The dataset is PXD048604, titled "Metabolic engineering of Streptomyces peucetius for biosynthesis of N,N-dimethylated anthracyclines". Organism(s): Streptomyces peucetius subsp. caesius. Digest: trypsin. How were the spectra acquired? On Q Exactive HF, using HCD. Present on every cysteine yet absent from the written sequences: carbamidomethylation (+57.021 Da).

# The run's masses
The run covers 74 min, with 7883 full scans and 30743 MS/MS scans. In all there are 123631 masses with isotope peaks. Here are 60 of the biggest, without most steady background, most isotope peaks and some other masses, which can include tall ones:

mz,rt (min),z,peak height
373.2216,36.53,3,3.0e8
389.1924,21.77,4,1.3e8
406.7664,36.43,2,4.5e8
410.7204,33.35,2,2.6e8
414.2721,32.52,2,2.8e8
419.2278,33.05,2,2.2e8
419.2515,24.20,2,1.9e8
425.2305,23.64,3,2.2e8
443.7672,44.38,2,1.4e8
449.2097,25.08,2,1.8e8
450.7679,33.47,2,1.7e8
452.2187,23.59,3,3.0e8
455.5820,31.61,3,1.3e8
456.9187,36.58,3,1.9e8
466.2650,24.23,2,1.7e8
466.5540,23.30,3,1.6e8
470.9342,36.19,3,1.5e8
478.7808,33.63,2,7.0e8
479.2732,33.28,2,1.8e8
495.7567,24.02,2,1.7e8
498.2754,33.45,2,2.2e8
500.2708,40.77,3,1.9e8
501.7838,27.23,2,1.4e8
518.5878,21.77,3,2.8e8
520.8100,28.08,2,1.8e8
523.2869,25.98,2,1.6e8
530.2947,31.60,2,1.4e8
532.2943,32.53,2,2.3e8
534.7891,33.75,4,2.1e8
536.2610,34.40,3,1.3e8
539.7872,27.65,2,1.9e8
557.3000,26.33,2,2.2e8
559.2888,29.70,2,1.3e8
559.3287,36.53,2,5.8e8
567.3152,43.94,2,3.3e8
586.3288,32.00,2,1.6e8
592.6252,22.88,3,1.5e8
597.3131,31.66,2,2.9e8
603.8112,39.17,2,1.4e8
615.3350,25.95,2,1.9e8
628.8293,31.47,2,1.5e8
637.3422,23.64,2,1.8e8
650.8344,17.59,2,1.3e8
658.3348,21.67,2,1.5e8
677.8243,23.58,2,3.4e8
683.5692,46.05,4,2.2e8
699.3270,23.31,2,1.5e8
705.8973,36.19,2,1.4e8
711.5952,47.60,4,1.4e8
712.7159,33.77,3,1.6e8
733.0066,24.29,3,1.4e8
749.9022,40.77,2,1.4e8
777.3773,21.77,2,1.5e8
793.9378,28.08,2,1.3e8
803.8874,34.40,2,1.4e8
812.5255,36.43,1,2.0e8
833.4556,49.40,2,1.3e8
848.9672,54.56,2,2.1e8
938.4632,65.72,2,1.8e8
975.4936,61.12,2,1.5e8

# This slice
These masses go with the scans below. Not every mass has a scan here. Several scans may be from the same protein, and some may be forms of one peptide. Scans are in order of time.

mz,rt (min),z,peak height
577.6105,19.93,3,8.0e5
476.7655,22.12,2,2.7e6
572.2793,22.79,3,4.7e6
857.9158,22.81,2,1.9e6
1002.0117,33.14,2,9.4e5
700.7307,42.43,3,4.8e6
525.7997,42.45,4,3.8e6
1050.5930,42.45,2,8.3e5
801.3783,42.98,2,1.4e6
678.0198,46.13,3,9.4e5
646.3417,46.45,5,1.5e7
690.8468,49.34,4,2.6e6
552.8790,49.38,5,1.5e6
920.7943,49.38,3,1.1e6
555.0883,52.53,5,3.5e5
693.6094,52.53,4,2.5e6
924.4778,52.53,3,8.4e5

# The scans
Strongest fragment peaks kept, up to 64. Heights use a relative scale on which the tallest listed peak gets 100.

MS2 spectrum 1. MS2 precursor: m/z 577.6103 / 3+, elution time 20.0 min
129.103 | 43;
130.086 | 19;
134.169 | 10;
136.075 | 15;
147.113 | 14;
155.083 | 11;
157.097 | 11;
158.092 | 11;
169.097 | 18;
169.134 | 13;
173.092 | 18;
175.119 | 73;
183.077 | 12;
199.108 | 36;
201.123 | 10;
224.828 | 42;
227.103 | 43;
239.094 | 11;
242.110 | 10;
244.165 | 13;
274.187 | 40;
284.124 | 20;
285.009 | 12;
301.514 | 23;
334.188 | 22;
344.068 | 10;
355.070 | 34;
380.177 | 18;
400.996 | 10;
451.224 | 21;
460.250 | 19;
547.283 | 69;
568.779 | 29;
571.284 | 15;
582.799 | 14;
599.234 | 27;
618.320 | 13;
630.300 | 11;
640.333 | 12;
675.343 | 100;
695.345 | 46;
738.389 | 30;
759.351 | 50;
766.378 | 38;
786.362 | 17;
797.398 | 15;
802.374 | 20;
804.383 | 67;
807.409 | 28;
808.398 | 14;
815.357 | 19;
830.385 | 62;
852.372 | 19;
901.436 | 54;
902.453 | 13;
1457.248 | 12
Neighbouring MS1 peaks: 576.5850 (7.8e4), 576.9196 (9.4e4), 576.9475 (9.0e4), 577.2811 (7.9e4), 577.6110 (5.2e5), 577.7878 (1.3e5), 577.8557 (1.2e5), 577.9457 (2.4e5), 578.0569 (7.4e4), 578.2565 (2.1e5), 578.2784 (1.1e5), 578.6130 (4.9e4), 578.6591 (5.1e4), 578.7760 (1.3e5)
Assignments: y7 = 675.343 | y1 = 175.119 | y5 = 547.283 | y8 = 804.383 | b8 = 830.385 | y9 = 901.436 | b7 = 759.351 | b7-CH4SO = 695.345 | internal PE = 227.103 | y2 = 274.187 | internal PE-CO = 199.108 | y9(2+) = 451.224 | internal PEG = 284.124 | y4 = 460.250 | b7(2+) = 380.177 | internal PA = 169.097 | y8-H2O = 786.362 | y6 = 618.320 | y1-NH3 = 158.092 | b6 = 630.300
Best match: TM(+15.99)RPAGEAPEGASGEVR
How sure: near certain
Could also be: n/a

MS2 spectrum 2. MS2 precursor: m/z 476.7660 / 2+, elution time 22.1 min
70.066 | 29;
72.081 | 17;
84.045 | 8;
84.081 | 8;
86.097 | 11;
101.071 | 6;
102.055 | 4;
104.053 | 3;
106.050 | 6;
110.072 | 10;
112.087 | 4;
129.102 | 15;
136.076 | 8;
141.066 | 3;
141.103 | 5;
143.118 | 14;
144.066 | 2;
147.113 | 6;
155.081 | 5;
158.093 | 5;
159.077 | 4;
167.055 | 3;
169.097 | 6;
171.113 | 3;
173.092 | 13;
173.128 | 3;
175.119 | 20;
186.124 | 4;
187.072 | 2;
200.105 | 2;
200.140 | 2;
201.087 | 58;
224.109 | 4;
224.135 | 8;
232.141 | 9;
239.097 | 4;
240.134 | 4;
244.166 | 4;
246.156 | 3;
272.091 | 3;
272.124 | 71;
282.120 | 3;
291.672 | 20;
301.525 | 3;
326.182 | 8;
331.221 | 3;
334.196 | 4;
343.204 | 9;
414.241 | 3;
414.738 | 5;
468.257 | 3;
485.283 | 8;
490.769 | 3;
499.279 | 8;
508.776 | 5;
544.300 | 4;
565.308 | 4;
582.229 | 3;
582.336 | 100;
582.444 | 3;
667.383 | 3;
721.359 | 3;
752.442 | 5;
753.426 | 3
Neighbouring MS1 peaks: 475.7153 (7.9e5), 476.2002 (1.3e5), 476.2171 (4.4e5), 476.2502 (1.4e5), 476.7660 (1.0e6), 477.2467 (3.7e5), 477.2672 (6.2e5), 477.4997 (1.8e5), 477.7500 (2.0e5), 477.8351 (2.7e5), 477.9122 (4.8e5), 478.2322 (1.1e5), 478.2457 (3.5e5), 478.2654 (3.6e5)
Assignments: y6 = 582.336 | b3 = 272.124 | b2 = 201.087 | P immonium = 70.066 | y6(2+) = 291.672 | y1 = 175.119 | V immonium = 72.081 | internal AV-CO = 143.118 | a2 = 173.092 | y5 = 485.283 | y3-NH3 = 326.182 | E-H2O immonium = 84.045 | internal PA = 169.097 | y1-NH3 = 158.093 | y8 = 752.442 | internal PA-CO = 141.103 | internal PAA = 240.134 | R-NH3 immonium = 112.087 | E immonium = 102.055 | y6-NH3 = 565.308 | y2 = 246.156 | internal AV = 171.113
Best match: AEAVPAAPAR
How sure: near certain
Could also be: n/a

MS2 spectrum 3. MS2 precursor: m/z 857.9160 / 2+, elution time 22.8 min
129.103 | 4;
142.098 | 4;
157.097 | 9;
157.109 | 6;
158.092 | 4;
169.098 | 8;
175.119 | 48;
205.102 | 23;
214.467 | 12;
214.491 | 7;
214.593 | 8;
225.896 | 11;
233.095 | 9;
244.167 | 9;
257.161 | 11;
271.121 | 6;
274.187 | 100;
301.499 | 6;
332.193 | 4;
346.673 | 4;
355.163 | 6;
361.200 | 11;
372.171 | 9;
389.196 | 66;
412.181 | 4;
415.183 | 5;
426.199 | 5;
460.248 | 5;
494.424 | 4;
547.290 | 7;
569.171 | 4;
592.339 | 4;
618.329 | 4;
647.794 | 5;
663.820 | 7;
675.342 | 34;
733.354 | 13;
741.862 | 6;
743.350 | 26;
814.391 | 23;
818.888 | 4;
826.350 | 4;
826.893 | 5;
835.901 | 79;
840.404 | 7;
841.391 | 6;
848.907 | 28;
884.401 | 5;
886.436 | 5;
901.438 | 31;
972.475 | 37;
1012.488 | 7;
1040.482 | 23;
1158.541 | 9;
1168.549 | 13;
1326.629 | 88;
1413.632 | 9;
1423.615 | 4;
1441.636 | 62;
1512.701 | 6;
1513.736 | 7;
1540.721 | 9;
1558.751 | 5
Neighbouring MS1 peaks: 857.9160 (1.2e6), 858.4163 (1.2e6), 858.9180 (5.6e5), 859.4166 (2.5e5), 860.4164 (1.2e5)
Against scan 1, the neutral mass is about 15.99 Da lighter. The peaks in common include scan 1's y1, y2, y4, y7 and y9. Shifted by that mass: scan 1's b7 to 743.350, b8 to 814.391.
Assignments: y2 = 274.187 | y14 = 1326.629 | b3 = 389.196 | b15 = 1441.636 | y1 = 175.119 | y10 = 972.475 | y7 = 675.342 | y9 = 901.438 | parent-H2O(2+) = 848.907 | b7 = 743.350 | b8 = 814.391 | a2 = 205.102 | b10 = 1040.482 | b12 = 1168.549 | y15-NH3(2+) = 733.354 | y2-NH3 = 257.161 | a3 = 361.200 | b16 = 1540.721 | y12 = 1158.541 | b2 = 233.095 | b3-NH3 = 372.171 | internal PA = 169.098 | a10 = 1012.488 | y14(2+) = 663.820 | y15(2+) = 741.862 | y1-H2O = 157.109 | internal PAGE = 355.163 | b14-H2O(2+) = 647.794 | internal PAGEA = 426.199 | y4 = 460.248 | b15-H2O = 1423.615 | y1-NH3 = 158.092
Best match: TMRPAGEAPEGASGEVR
How sure: near certain
Could also be: n/a

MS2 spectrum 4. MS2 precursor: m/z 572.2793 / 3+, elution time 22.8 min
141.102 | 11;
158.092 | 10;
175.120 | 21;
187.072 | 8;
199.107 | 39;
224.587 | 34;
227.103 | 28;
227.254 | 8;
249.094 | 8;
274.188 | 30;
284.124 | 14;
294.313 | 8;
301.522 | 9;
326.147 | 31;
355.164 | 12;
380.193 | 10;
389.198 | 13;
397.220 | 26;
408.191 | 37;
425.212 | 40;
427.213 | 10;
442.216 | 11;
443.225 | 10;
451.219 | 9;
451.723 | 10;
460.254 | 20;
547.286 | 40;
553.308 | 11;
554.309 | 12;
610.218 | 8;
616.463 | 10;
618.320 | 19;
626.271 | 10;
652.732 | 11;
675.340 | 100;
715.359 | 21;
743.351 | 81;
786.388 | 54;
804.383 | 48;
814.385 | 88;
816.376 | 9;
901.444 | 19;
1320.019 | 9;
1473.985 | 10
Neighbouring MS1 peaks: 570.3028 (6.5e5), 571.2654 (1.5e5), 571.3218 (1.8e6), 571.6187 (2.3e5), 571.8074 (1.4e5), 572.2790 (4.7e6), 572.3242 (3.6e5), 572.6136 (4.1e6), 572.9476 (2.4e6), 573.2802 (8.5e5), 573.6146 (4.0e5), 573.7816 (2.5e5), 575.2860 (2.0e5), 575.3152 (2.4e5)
Same neutral mass as scan 3, in a different charge state and at about the same time. Recurring here: that scan's b3, b7, b8, y1, y2, y4, y7 and y9.
Assignments: y7 = 675.340 | b8 = 814.385 | b7 = 743.351 | y8-H2O = 786.388 | y8 = 804.383 | y5 = 547.286 | internal PE-CO = 199.107 | y2 = 274.188 | internal PE = 227.103 | y1 = 175.120 | a7 = 715.359 | y4 = 460.254 | y6 = 618.320 | y9 = 901.444 | internal PEG = 284.124 | b3 = 389.198 | internal PAGE = 355.164 | y9-H2O(2+) = 442.216 | y1-NH3 = 158.092 | y9(2+) 13C = 451.723 | y4-NH3 = 443.225 | y9(2+) = 451.219 | internal GE = 187.072
Best match: TMRPAGEAPEGASGEVR
How sure: near certain
Could also be: n/a

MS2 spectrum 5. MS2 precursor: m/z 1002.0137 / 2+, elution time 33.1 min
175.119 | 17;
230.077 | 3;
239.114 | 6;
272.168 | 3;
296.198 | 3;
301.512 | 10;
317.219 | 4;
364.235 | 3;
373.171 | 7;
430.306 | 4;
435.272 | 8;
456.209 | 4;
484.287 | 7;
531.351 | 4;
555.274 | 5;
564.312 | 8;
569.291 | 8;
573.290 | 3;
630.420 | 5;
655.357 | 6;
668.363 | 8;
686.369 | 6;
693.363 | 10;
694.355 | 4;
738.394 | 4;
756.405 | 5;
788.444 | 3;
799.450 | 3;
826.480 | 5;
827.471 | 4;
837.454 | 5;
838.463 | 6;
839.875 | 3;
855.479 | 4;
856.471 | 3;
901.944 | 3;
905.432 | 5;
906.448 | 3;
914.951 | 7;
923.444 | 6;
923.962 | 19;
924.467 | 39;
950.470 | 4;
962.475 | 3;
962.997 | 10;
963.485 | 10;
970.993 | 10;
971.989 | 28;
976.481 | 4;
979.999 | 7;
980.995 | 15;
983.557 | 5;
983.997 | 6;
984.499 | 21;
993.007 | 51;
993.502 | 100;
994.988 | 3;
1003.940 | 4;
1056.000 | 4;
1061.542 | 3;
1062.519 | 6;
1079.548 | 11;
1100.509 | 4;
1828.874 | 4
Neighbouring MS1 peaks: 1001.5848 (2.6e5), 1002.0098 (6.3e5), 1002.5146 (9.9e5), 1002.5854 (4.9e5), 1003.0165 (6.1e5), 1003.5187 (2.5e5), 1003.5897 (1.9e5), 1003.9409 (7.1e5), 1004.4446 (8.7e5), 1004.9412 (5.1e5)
Assignments: parent-NH3(2+) = 993.502 | parent-H2O(2+) = 993.007 | b8 = 924.467 | y1 = 175.119 | y8 = 1079.548 | y5 = 693.363 | y3 = 435.272 | y4 = 564.312 | b15(2+) = 914.951 | y7 = 923.444 | internal HT = 239.114 | y8-NH3 = 1062.519 | y7-H2O = 905.432 | b15 = 1828.874 | b8-H2O = 906.448 | y8-H2O = 1061.542 | b3 = 364.235
Best match: LLHTMRGDRTEEEFLR
How sure: very likely
Could also be: n/a

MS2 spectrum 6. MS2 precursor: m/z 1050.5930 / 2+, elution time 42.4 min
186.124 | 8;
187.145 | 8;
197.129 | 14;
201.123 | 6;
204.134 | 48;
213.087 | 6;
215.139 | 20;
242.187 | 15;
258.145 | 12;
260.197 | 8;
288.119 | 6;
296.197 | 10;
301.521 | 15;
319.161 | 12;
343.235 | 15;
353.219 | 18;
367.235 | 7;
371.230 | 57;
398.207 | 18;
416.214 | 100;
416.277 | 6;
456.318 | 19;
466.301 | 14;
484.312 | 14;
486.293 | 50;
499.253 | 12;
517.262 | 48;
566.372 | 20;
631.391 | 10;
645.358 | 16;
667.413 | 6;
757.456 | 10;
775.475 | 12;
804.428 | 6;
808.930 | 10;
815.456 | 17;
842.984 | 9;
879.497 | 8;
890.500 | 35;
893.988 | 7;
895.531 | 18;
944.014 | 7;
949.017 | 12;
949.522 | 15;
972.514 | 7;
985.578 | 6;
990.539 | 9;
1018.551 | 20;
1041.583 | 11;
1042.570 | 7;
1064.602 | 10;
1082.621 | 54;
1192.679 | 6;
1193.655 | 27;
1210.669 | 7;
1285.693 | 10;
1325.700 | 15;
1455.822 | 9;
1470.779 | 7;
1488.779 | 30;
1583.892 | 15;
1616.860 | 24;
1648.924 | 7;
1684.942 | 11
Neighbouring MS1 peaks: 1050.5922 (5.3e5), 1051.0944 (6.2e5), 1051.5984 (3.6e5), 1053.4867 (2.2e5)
Assignments: y4 = 416.214 | b4 = 371.230 | y11 = 1082.621 | y2 = 204.134 | y5 = 517.262 | b8 = 890.500 | y14 = 1488.779 | y12-NH3 = 1193.655 | y15 = 1616.860 | b2 = 215.139 | b9 = 1018.551 | a5 = 456.318 | y4-H2O = 398.207 | b4-H2O = 353.219 | y8 = 815.456 | y6 = 645.358 | a4 = 343.235 | internal IK = 242.187 | b18(2+) 13C = 949.522 | b15 = 1583.892 | y13 = 1325.700 | b5 = 484.312 | b2-H2O = 197.129 | b5-H2O = 466.301 | b7 = 775.475 | internal TVG = 258.145 | y3 = 319.161 | y5-H2O = 499.253 | b18(2+) = 949.017 | parent-H2O(2+) = 1041.583 | b16 = 1684.942 | b7-H2O = 757.456 | b12 = 1285.693 | b3-H2O = 296.197 | y15(2+) = 808.930 | y11-H2O = 1064.602 | b14 = 1455.822 | b16(2+) = 842.984 | a2 = 187.145 | y2-H2O = 186.124 | y17(2+) = 893.988 | y12 = 1210.669 | y14-H2O = 1470.779 | y12-H2O = 1192.679 | y10 = 985.578 | internal TV = 201.123 | internal PD = 213.087
Best match: ITVGIKYDQPGLGLKTPDGK
How sure: near certain
Could also be: n/a

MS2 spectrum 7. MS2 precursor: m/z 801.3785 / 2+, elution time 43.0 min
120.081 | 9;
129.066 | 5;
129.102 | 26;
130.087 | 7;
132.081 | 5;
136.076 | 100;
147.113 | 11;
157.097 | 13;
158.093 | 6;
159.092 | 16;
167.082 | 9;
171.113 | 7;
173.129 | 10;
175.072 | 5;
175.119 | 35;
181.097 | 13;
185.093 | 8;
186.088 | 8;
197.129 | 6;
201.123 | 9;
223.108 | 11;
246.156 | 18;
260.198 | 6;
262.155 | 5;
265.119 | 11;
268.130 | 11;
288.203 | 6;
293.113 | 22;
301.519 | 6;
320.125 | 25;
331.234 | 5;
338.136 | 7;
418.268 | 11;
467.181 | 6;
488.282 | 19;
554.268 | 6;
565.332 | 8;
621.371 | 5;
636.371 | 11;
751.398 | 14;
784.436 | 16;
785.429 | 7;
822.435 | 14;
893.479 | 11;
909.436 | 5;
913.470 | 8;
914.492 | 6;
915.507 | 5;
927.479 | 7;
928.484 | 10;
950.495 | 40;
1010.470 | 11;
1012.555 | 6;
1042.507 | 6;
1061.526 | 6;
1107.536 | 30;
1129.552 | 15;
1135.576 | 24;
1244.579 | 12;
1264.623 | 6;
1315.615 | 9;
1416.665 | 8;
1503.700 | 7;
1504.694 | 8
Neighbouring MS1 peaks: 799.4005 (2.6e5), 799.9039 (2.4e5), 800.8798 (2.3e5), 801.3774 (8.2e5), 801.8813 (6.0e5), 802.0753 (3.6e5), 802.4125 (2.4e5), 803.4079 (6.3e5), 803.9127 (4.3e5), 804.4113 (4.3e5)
Assignments: Y immonium = 136.076 | y10 = 950.495 | y1-H2O = 129.102 | b3-H2O = 320.125 | y12 = 1135.576 | internal YE = 293.113 | y7 = 751.398 | y8 = 822.435 | y6 = 636.371 | y9 = 893.479 | y1 = 147.113 | internal YE-CO = 265.119 | y4 = 418.268 | F immonium = 120.081 | y5 = 565.332 | internal GQ = 186.088 | y1-NH3 = 130.087 | b3 = 338.136 | y11-NH3 = 1061.526 | y13 = 1264.623 | internal GQ-CO = 158.093 | y2 = 260.198 | b4 = 467.181 | y3 = 331.234 | internal GA = 129.066 | b2 = 175.072
Best match: SSYEGQGAADAFSALK
How sure: near certain
Could also be: n/a

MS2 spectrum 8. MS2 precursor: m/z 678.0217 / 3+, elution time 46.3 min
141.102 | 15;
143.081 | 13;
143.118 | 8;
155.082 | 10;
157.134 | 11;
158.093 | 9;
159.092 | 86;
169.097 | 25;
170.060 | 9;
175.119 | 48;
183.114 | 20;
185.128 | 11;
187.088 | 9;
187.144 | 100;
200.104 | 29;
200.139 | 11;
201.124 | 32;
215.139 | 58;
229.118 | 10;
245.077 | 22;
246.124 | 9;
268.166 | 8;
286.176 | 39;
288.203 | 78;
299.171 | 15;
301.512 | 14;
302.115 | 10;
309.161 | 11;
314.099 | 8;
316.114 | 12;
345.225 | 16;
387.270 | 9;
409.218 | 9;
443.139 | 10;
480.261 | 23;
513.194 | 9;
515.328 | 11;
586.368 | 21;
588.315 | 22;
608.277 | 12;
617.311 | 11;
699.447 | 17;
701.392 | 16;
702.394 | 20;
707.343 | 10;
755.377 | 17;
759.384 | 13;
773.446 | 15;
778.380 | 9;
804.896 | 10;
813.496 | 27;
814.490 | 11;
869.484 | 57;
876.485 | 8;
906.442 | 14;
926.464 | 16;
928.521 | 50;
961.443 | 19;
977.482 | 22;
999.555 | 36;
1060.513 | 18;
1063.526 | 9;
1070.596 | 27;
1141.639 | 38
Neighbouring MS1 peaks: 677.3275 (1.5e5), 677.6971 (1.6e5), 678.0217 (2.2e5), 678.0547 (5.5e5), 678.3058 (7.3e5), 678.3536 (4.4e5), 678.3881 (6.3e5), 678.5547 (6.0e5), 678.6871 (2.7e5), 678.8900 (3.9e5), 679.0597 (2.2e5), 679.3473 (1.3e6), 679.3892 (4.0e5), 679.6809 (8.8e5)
Assignments: W immonium = 159.092 | y9 = 869.484 | y1 = 175.119 | b11 = 977.482 | y6 = 588.315 | y7 = 701.392 | y3 = 345.225 | internal VAQ = 299.171 | b10 = 906.442 | b2 = 143.081 | b7 = 608.277 | b8 = 707.343 | y1-NH3 = 158.093 | b9 = 778.380
Best match: AAADAHAVAQAWPAIGADAVR
How sure: near certain
Could also be: n/a
Looks chimeric with: TLAAANNLALNLR (2+), giving b2 = 215.139 | b3 = 286.176 | y2 = 288.203 | y4 = 515.328 | y5 = 586.368 | y6 = 699.447 | y7 = 813.496

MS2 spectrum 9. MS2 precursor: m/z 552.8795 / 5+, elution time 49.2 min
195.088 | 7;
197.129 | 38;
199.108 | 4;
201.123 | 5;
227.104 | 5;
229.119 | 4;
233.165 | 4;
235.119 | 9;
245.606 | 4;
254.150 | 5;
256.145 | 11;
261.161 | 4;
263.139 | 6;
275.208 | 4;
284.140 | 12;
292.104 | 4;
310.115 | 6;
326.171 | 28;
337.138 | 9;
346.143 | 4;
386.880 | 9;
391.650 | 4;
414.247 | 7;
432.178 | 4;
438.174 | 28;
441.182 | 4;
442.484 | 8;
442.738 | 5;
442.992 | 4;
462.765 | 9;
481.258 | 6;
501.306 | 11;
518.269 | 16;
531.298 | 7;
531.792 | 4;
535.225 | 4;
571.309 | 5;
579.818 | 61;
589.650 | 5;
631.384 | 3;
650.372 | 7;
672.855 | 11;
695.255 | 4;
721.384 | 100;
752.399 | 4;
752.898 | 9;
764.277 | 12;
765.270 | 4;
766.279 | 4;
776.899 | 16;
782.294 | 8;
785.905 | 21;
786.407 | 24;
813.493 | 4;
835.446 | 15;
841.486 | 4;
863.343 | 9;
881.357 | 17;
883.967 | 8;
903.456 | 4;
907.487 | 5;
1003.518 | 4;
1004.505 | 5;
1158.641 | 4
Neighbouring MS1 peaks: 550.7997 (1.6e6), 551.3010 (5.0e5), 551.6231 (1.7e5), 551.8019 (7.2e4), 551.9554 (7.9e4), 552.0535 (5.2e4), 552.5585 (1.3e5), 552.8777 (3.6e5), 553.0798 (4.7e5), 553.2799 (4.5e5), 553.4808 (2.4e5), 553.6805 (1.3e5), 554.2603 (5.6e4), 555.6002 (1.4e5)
Assignments: y12(2+) = 721.384 | y10(2+) = 579.818 | internal PV = 197.129 | internal PVE = 326.171 | b4 = 438.174 | y13(2+) 13C = 786.407 | y13(2+) = 785.905 | b8 = 881.357 | y13-H2O(2+) = 776.899 | y14(2+) = 835.446 | b7-H2O = 764.277 | internal PW = 284.140 | internal PW-CO = 256.145 | y11(2+) = 672.855 | internal PH = 235.119 | y8(2+) = 462.765 | b8-H2O = 863.343 | y10(3+) = 386.880 | y15(2+) = 883.967 | b7 = 782.294 | y9(2+) = 531.298 | b2 = 195.088 | y6-NH3 = 650.372 | y4 = 414.247 | b3 = 310.115 | y12(3+) = 481.258 | internal EP = 227.104 | y10-NH3(2+) = 571.309 | y15(3+) = 589.650 | y8-NH3 = 907.487 | internal VE-CO = 201.123 | b5 = 535.225 | internal VE = 229.119 | b7(2+) = 391.650 | y10 = 1158.641 | b7-NH3 = 765.270 | b3-H2O = 292.104 | internal EP-CO = 199.108 | b8-H2O(2+) = 432.178 | b6 = 695.255 | b8(2+) = 441.182
Best match: GHDQPCSVLPVEPWPHAWPRPAAR
How sure: near certain
Could also be: n/a

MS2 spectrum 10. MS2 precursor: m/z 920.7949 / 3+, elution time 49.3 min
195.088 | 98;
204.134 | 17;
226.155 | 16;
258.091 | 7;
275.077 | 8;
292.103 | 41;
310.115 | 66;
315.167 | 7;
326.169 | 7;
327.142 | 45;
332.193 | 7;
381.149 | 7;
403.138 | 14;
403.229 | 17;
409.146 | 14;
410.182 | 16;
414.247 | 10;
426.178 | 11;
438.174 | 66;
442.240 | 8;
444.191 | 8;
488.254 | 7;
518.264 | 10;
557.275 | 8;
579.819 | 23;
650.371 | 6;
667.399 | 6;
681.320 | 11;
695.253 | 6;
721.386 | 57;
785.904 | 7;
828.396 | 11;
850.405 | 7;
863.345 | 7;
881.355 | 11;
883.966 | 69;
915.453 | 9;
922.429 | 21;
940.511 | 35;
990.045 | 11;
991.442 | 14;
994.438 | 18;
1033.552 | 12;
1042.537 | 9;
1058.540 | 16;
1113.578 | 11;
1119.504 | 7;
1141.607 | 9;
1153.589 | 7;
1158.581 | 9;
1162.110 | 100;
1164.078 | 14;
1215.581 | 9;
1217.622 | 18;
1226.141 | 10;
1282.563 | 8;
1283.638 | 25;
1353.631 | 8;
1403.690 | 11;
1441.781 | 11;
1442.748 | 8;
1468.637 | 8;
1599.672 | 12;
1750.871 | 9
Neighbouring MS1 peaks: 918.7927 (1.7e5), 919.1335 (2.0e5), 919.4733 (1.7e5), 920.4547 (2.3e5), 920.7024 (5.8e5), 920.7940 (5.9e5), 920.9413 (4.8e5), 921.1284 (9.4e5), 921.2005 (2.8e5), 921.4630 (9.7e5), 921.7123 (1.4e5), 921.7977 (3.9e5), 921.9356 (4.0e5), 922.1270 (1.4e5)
Same neutral mass as scan 9, in a different charge state and at about the same time. Recurring here: that scan's b4, b6, b8, y4, y10(2+), y12(2+), y13(2+) and y15(2+).
Assignments: y20(2+) = 1162.110 | b2 = 195.088 | y15(2+) = 883.966 | b4 = 438.174 | b3 = 310.115 | y12(2+) = 721.386 | b3-H2O = 292.103 | y16(2+) = 940.511 | y22(2+) = 1283.638 | y10(2+) = 579.819 | y21-NH3(2+) = 1217.622 | b9 = 994.438 | a4 = 410.182 | y18(2+) = 1033.552 | b8 = 881.355 | y17(2+) = 990.045 | y12 = 1441.781 | y19(2+) = 1113.578 | y21(2+) = 1226.141 | y4 = 414.247 | y10-NH3 = 1141.607 | internal PCSV = 444.191 | internal PCSVL = 557.275 | internal PC = 258.091 | b8-H2O = 863.345 | b15(2+) = 850.405 | internal PVE = 326.169 | y13(2+) = 785.904 | y20-NH3(2+) = 1153.589 | y6 = 667.399 | y6-NH3 = 650.371 | b6 = 695.253
Best match: GHDQPCSVLPVEPWPHAWPRPAAR
How sure: near certain
Could also be: n/a
Looks chimeric with: KLMDAYQYFYDAQGK (2+), giving y2 = 204.134 | y3 = 332.193 | y4 = 403.229 | b4 = 488.254 | y6 = 681.320 | y7 = 828.396 | y12 = 1468.637 | y13 = 1599.672

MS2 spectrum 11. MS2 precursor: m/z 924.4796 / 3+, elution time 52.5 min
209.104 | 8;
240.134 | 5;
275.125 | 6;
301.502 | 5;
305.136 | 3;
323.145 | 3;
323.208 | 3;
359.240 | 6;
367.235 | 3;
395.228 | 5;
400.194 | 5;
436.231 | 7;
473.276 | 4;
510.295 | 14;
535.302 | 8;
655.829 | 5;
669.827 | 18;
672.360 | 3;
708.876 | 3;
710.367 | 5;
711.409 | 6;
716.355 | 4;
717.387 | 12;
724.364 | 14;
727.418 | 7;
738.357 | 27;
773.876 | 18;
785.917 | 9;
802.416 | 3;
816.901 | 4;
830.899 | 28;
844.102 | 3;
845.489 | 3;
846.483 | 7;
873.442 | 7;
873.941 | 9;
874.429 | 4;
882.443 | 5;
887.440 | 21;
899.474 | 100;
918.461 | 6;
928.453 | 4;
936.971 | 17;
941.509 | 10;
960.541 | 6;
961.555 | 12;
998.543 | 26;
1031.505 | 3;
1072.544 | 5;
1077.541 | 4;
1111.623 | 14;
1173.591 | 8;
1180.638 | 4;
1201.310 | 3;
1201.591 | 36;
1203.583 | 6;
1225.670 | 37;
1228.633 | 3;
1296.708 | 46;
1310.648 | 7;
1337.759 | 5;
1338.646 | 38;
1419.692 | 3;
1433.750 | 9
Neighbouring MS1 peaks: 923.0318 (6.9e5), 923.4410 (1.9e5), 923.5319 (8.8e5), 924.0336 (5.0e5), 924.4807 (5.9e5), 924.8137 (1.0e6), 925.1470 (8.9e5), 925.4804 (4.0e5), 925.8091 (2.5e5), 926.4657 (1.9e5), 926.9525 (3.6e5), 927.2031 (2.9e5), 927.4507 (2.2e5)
Assignments: y7 = 899.474 | y11 = 1296.708 | b12 = 1338.646 | y10 = 1225.670 | b11 = 1201.591 | b15(2+) = 830.899 | b13(2+) = 738.357 | y8 = 998.543 | b16(2+) = 887.440 | b14(2+) = 773.876 | b12(2+) = 669.827 | b17(2+) = 936.971 | y9 = 1111.623 | y12(2+) = 717.387 | b9 = 941.509 | y13(2+) = 785.917 | a11 = 1173.591 | internal HA = 209.104 | internal HANL = 436.231 | a12 = 1310.648 | parent-H2O(3+) = 918.461 | b7 = 711.409 | internal HH = 275.125 | y3 = 359.240 | b4 = 400.194 | b10 = 1072.544 | y7-NH3 = 882.443 | b17-NH3(2+) = 928.453 | y6 = 802.416 | internal HAN = 323.145 | y12-NH3(2+) = 708.876
Best match: AGDRIVVTEMEHHANLVPWQELAR
How sure: near certain
Could also be: n/a

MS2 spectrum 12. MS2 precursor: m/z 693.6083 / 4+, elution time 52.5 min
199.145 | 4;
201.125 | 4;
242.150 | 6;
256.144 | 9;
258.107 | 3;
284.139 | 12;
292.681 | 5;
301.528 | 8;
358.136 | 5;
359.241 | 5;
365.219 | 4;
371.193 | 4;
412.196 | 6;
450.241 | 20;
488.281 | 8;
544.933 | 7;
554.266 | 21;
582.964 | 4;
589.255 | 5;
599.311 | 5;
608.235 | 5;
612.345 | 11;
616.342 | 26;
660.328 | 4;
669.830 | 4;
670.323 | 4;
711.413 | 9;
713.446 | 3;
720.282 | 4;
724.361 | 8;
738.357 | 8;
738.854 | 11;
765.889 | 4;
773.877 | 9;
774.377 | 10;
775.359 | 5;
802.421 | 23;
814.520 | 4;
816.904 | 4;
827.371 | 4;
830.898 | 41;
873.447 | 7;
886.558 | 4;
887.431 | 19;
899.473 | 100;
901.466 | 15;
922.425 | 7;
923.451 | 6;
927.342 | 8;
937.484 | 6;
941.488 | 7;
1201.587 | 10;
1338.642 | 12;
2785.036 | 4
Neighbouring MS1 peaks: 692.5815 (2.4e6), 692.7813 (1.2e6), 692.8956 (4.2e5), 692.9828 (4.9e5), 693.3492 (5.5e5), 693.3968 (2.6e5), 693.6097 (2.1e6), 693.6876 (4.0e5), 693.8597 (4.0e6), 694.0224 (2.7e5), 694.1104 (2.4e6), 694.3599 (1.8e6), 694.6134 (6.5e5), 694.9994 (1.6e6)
The same neutral mass as scan 11, at another charge and at about the same time. The peaks in common include that scan's b12(2+), b13(2+), b14(2+), b15(2+), b16(2+), y3, y6 and y7.
Assignments: y7 = 899.473 | b15(2+) = 830.898 | y5 = 616.342 | y6 = 802.421 | b15(3+) = 554.266 | y7(2+) = 450.241 | b16(2+) = 887.431 | b12 = 1338.642 | internal PW = 284.139 | b13(2+) 13C = 738.854 | b6 = 612.345 | b11 = 1201.587 | b14(2+) 13C = 774.377 | b7 = 711.413 | internal PW-CO = 256.144 | b14(2+) = 773.877 | y4 = 488.281 | b13(2+) = 738.357 | internal PWQ = 412.196 | y3 = 359.241 | y5-NH3 = 599.311 | b12(2+) = 669.830 | internal VT = 201.125 | internal QEL = 371.193 | internal VV = 199.145 | internal QE = 258.107
Best match: AGDRIVVTEMEHHANLVPWQELAR
How sure: near certain
Could also be: n/a

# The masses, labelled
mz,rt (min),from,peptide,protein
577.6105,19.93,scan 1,TM(+15.99)RPAGEAPEGASGEVR,-
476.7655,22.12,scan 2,AEAVPAAPAR,panC
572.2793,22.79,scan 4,TMRPAGEAPEGASGEVR,-
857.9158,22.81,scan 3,TMRPAGEAPEGASGEVR,-
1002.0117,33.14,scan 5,LLHTMRGDRTEEEFLR,-
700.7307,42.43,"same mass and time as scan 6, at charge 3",ITVGIKYDQPGLGLKTPDGK,-
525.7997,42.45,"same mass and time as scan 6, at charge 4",ITVGIKYDQPGLGLKTPDGK,-
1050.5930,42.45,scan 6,ITVGIKYDQPGLGLKTPDGK,-
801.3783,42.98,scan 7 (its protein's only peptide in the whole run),SSYEGQGAADAFSALK,Lipoprotein (A0ABY6IA27) (rests on one peptide)
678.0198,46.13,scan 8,AAADAHAVAQAWPAIGADAVR,panC
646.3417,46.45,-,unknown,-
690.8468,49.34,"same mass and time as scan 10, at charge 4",GHDQPCSVLPVEPWPHAWPRPAAR,-
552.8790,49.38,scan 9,GHDQPCSVLPVEPWPHAWPRPAAR,-
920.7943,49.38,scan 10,GHDQPCSVLPVEPWPHAWPRPAAR,-
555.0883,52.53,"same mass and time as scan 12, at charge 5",AGDRIVVTEMEHHANLVPWQELAR,-
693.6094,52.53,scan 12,AGDRIVVTEMEHHANLVPWQELAR,-
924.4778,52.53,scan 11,AGDRIVVTEMEHHANLVPWQELAR,-

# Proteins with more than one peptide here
- Scans 2 and 8: 2 peptides of Pantothenate synthetase (panC, A0ABY6I9I8). These scans cover residues 230-239 and 251-271 of its 369 residues.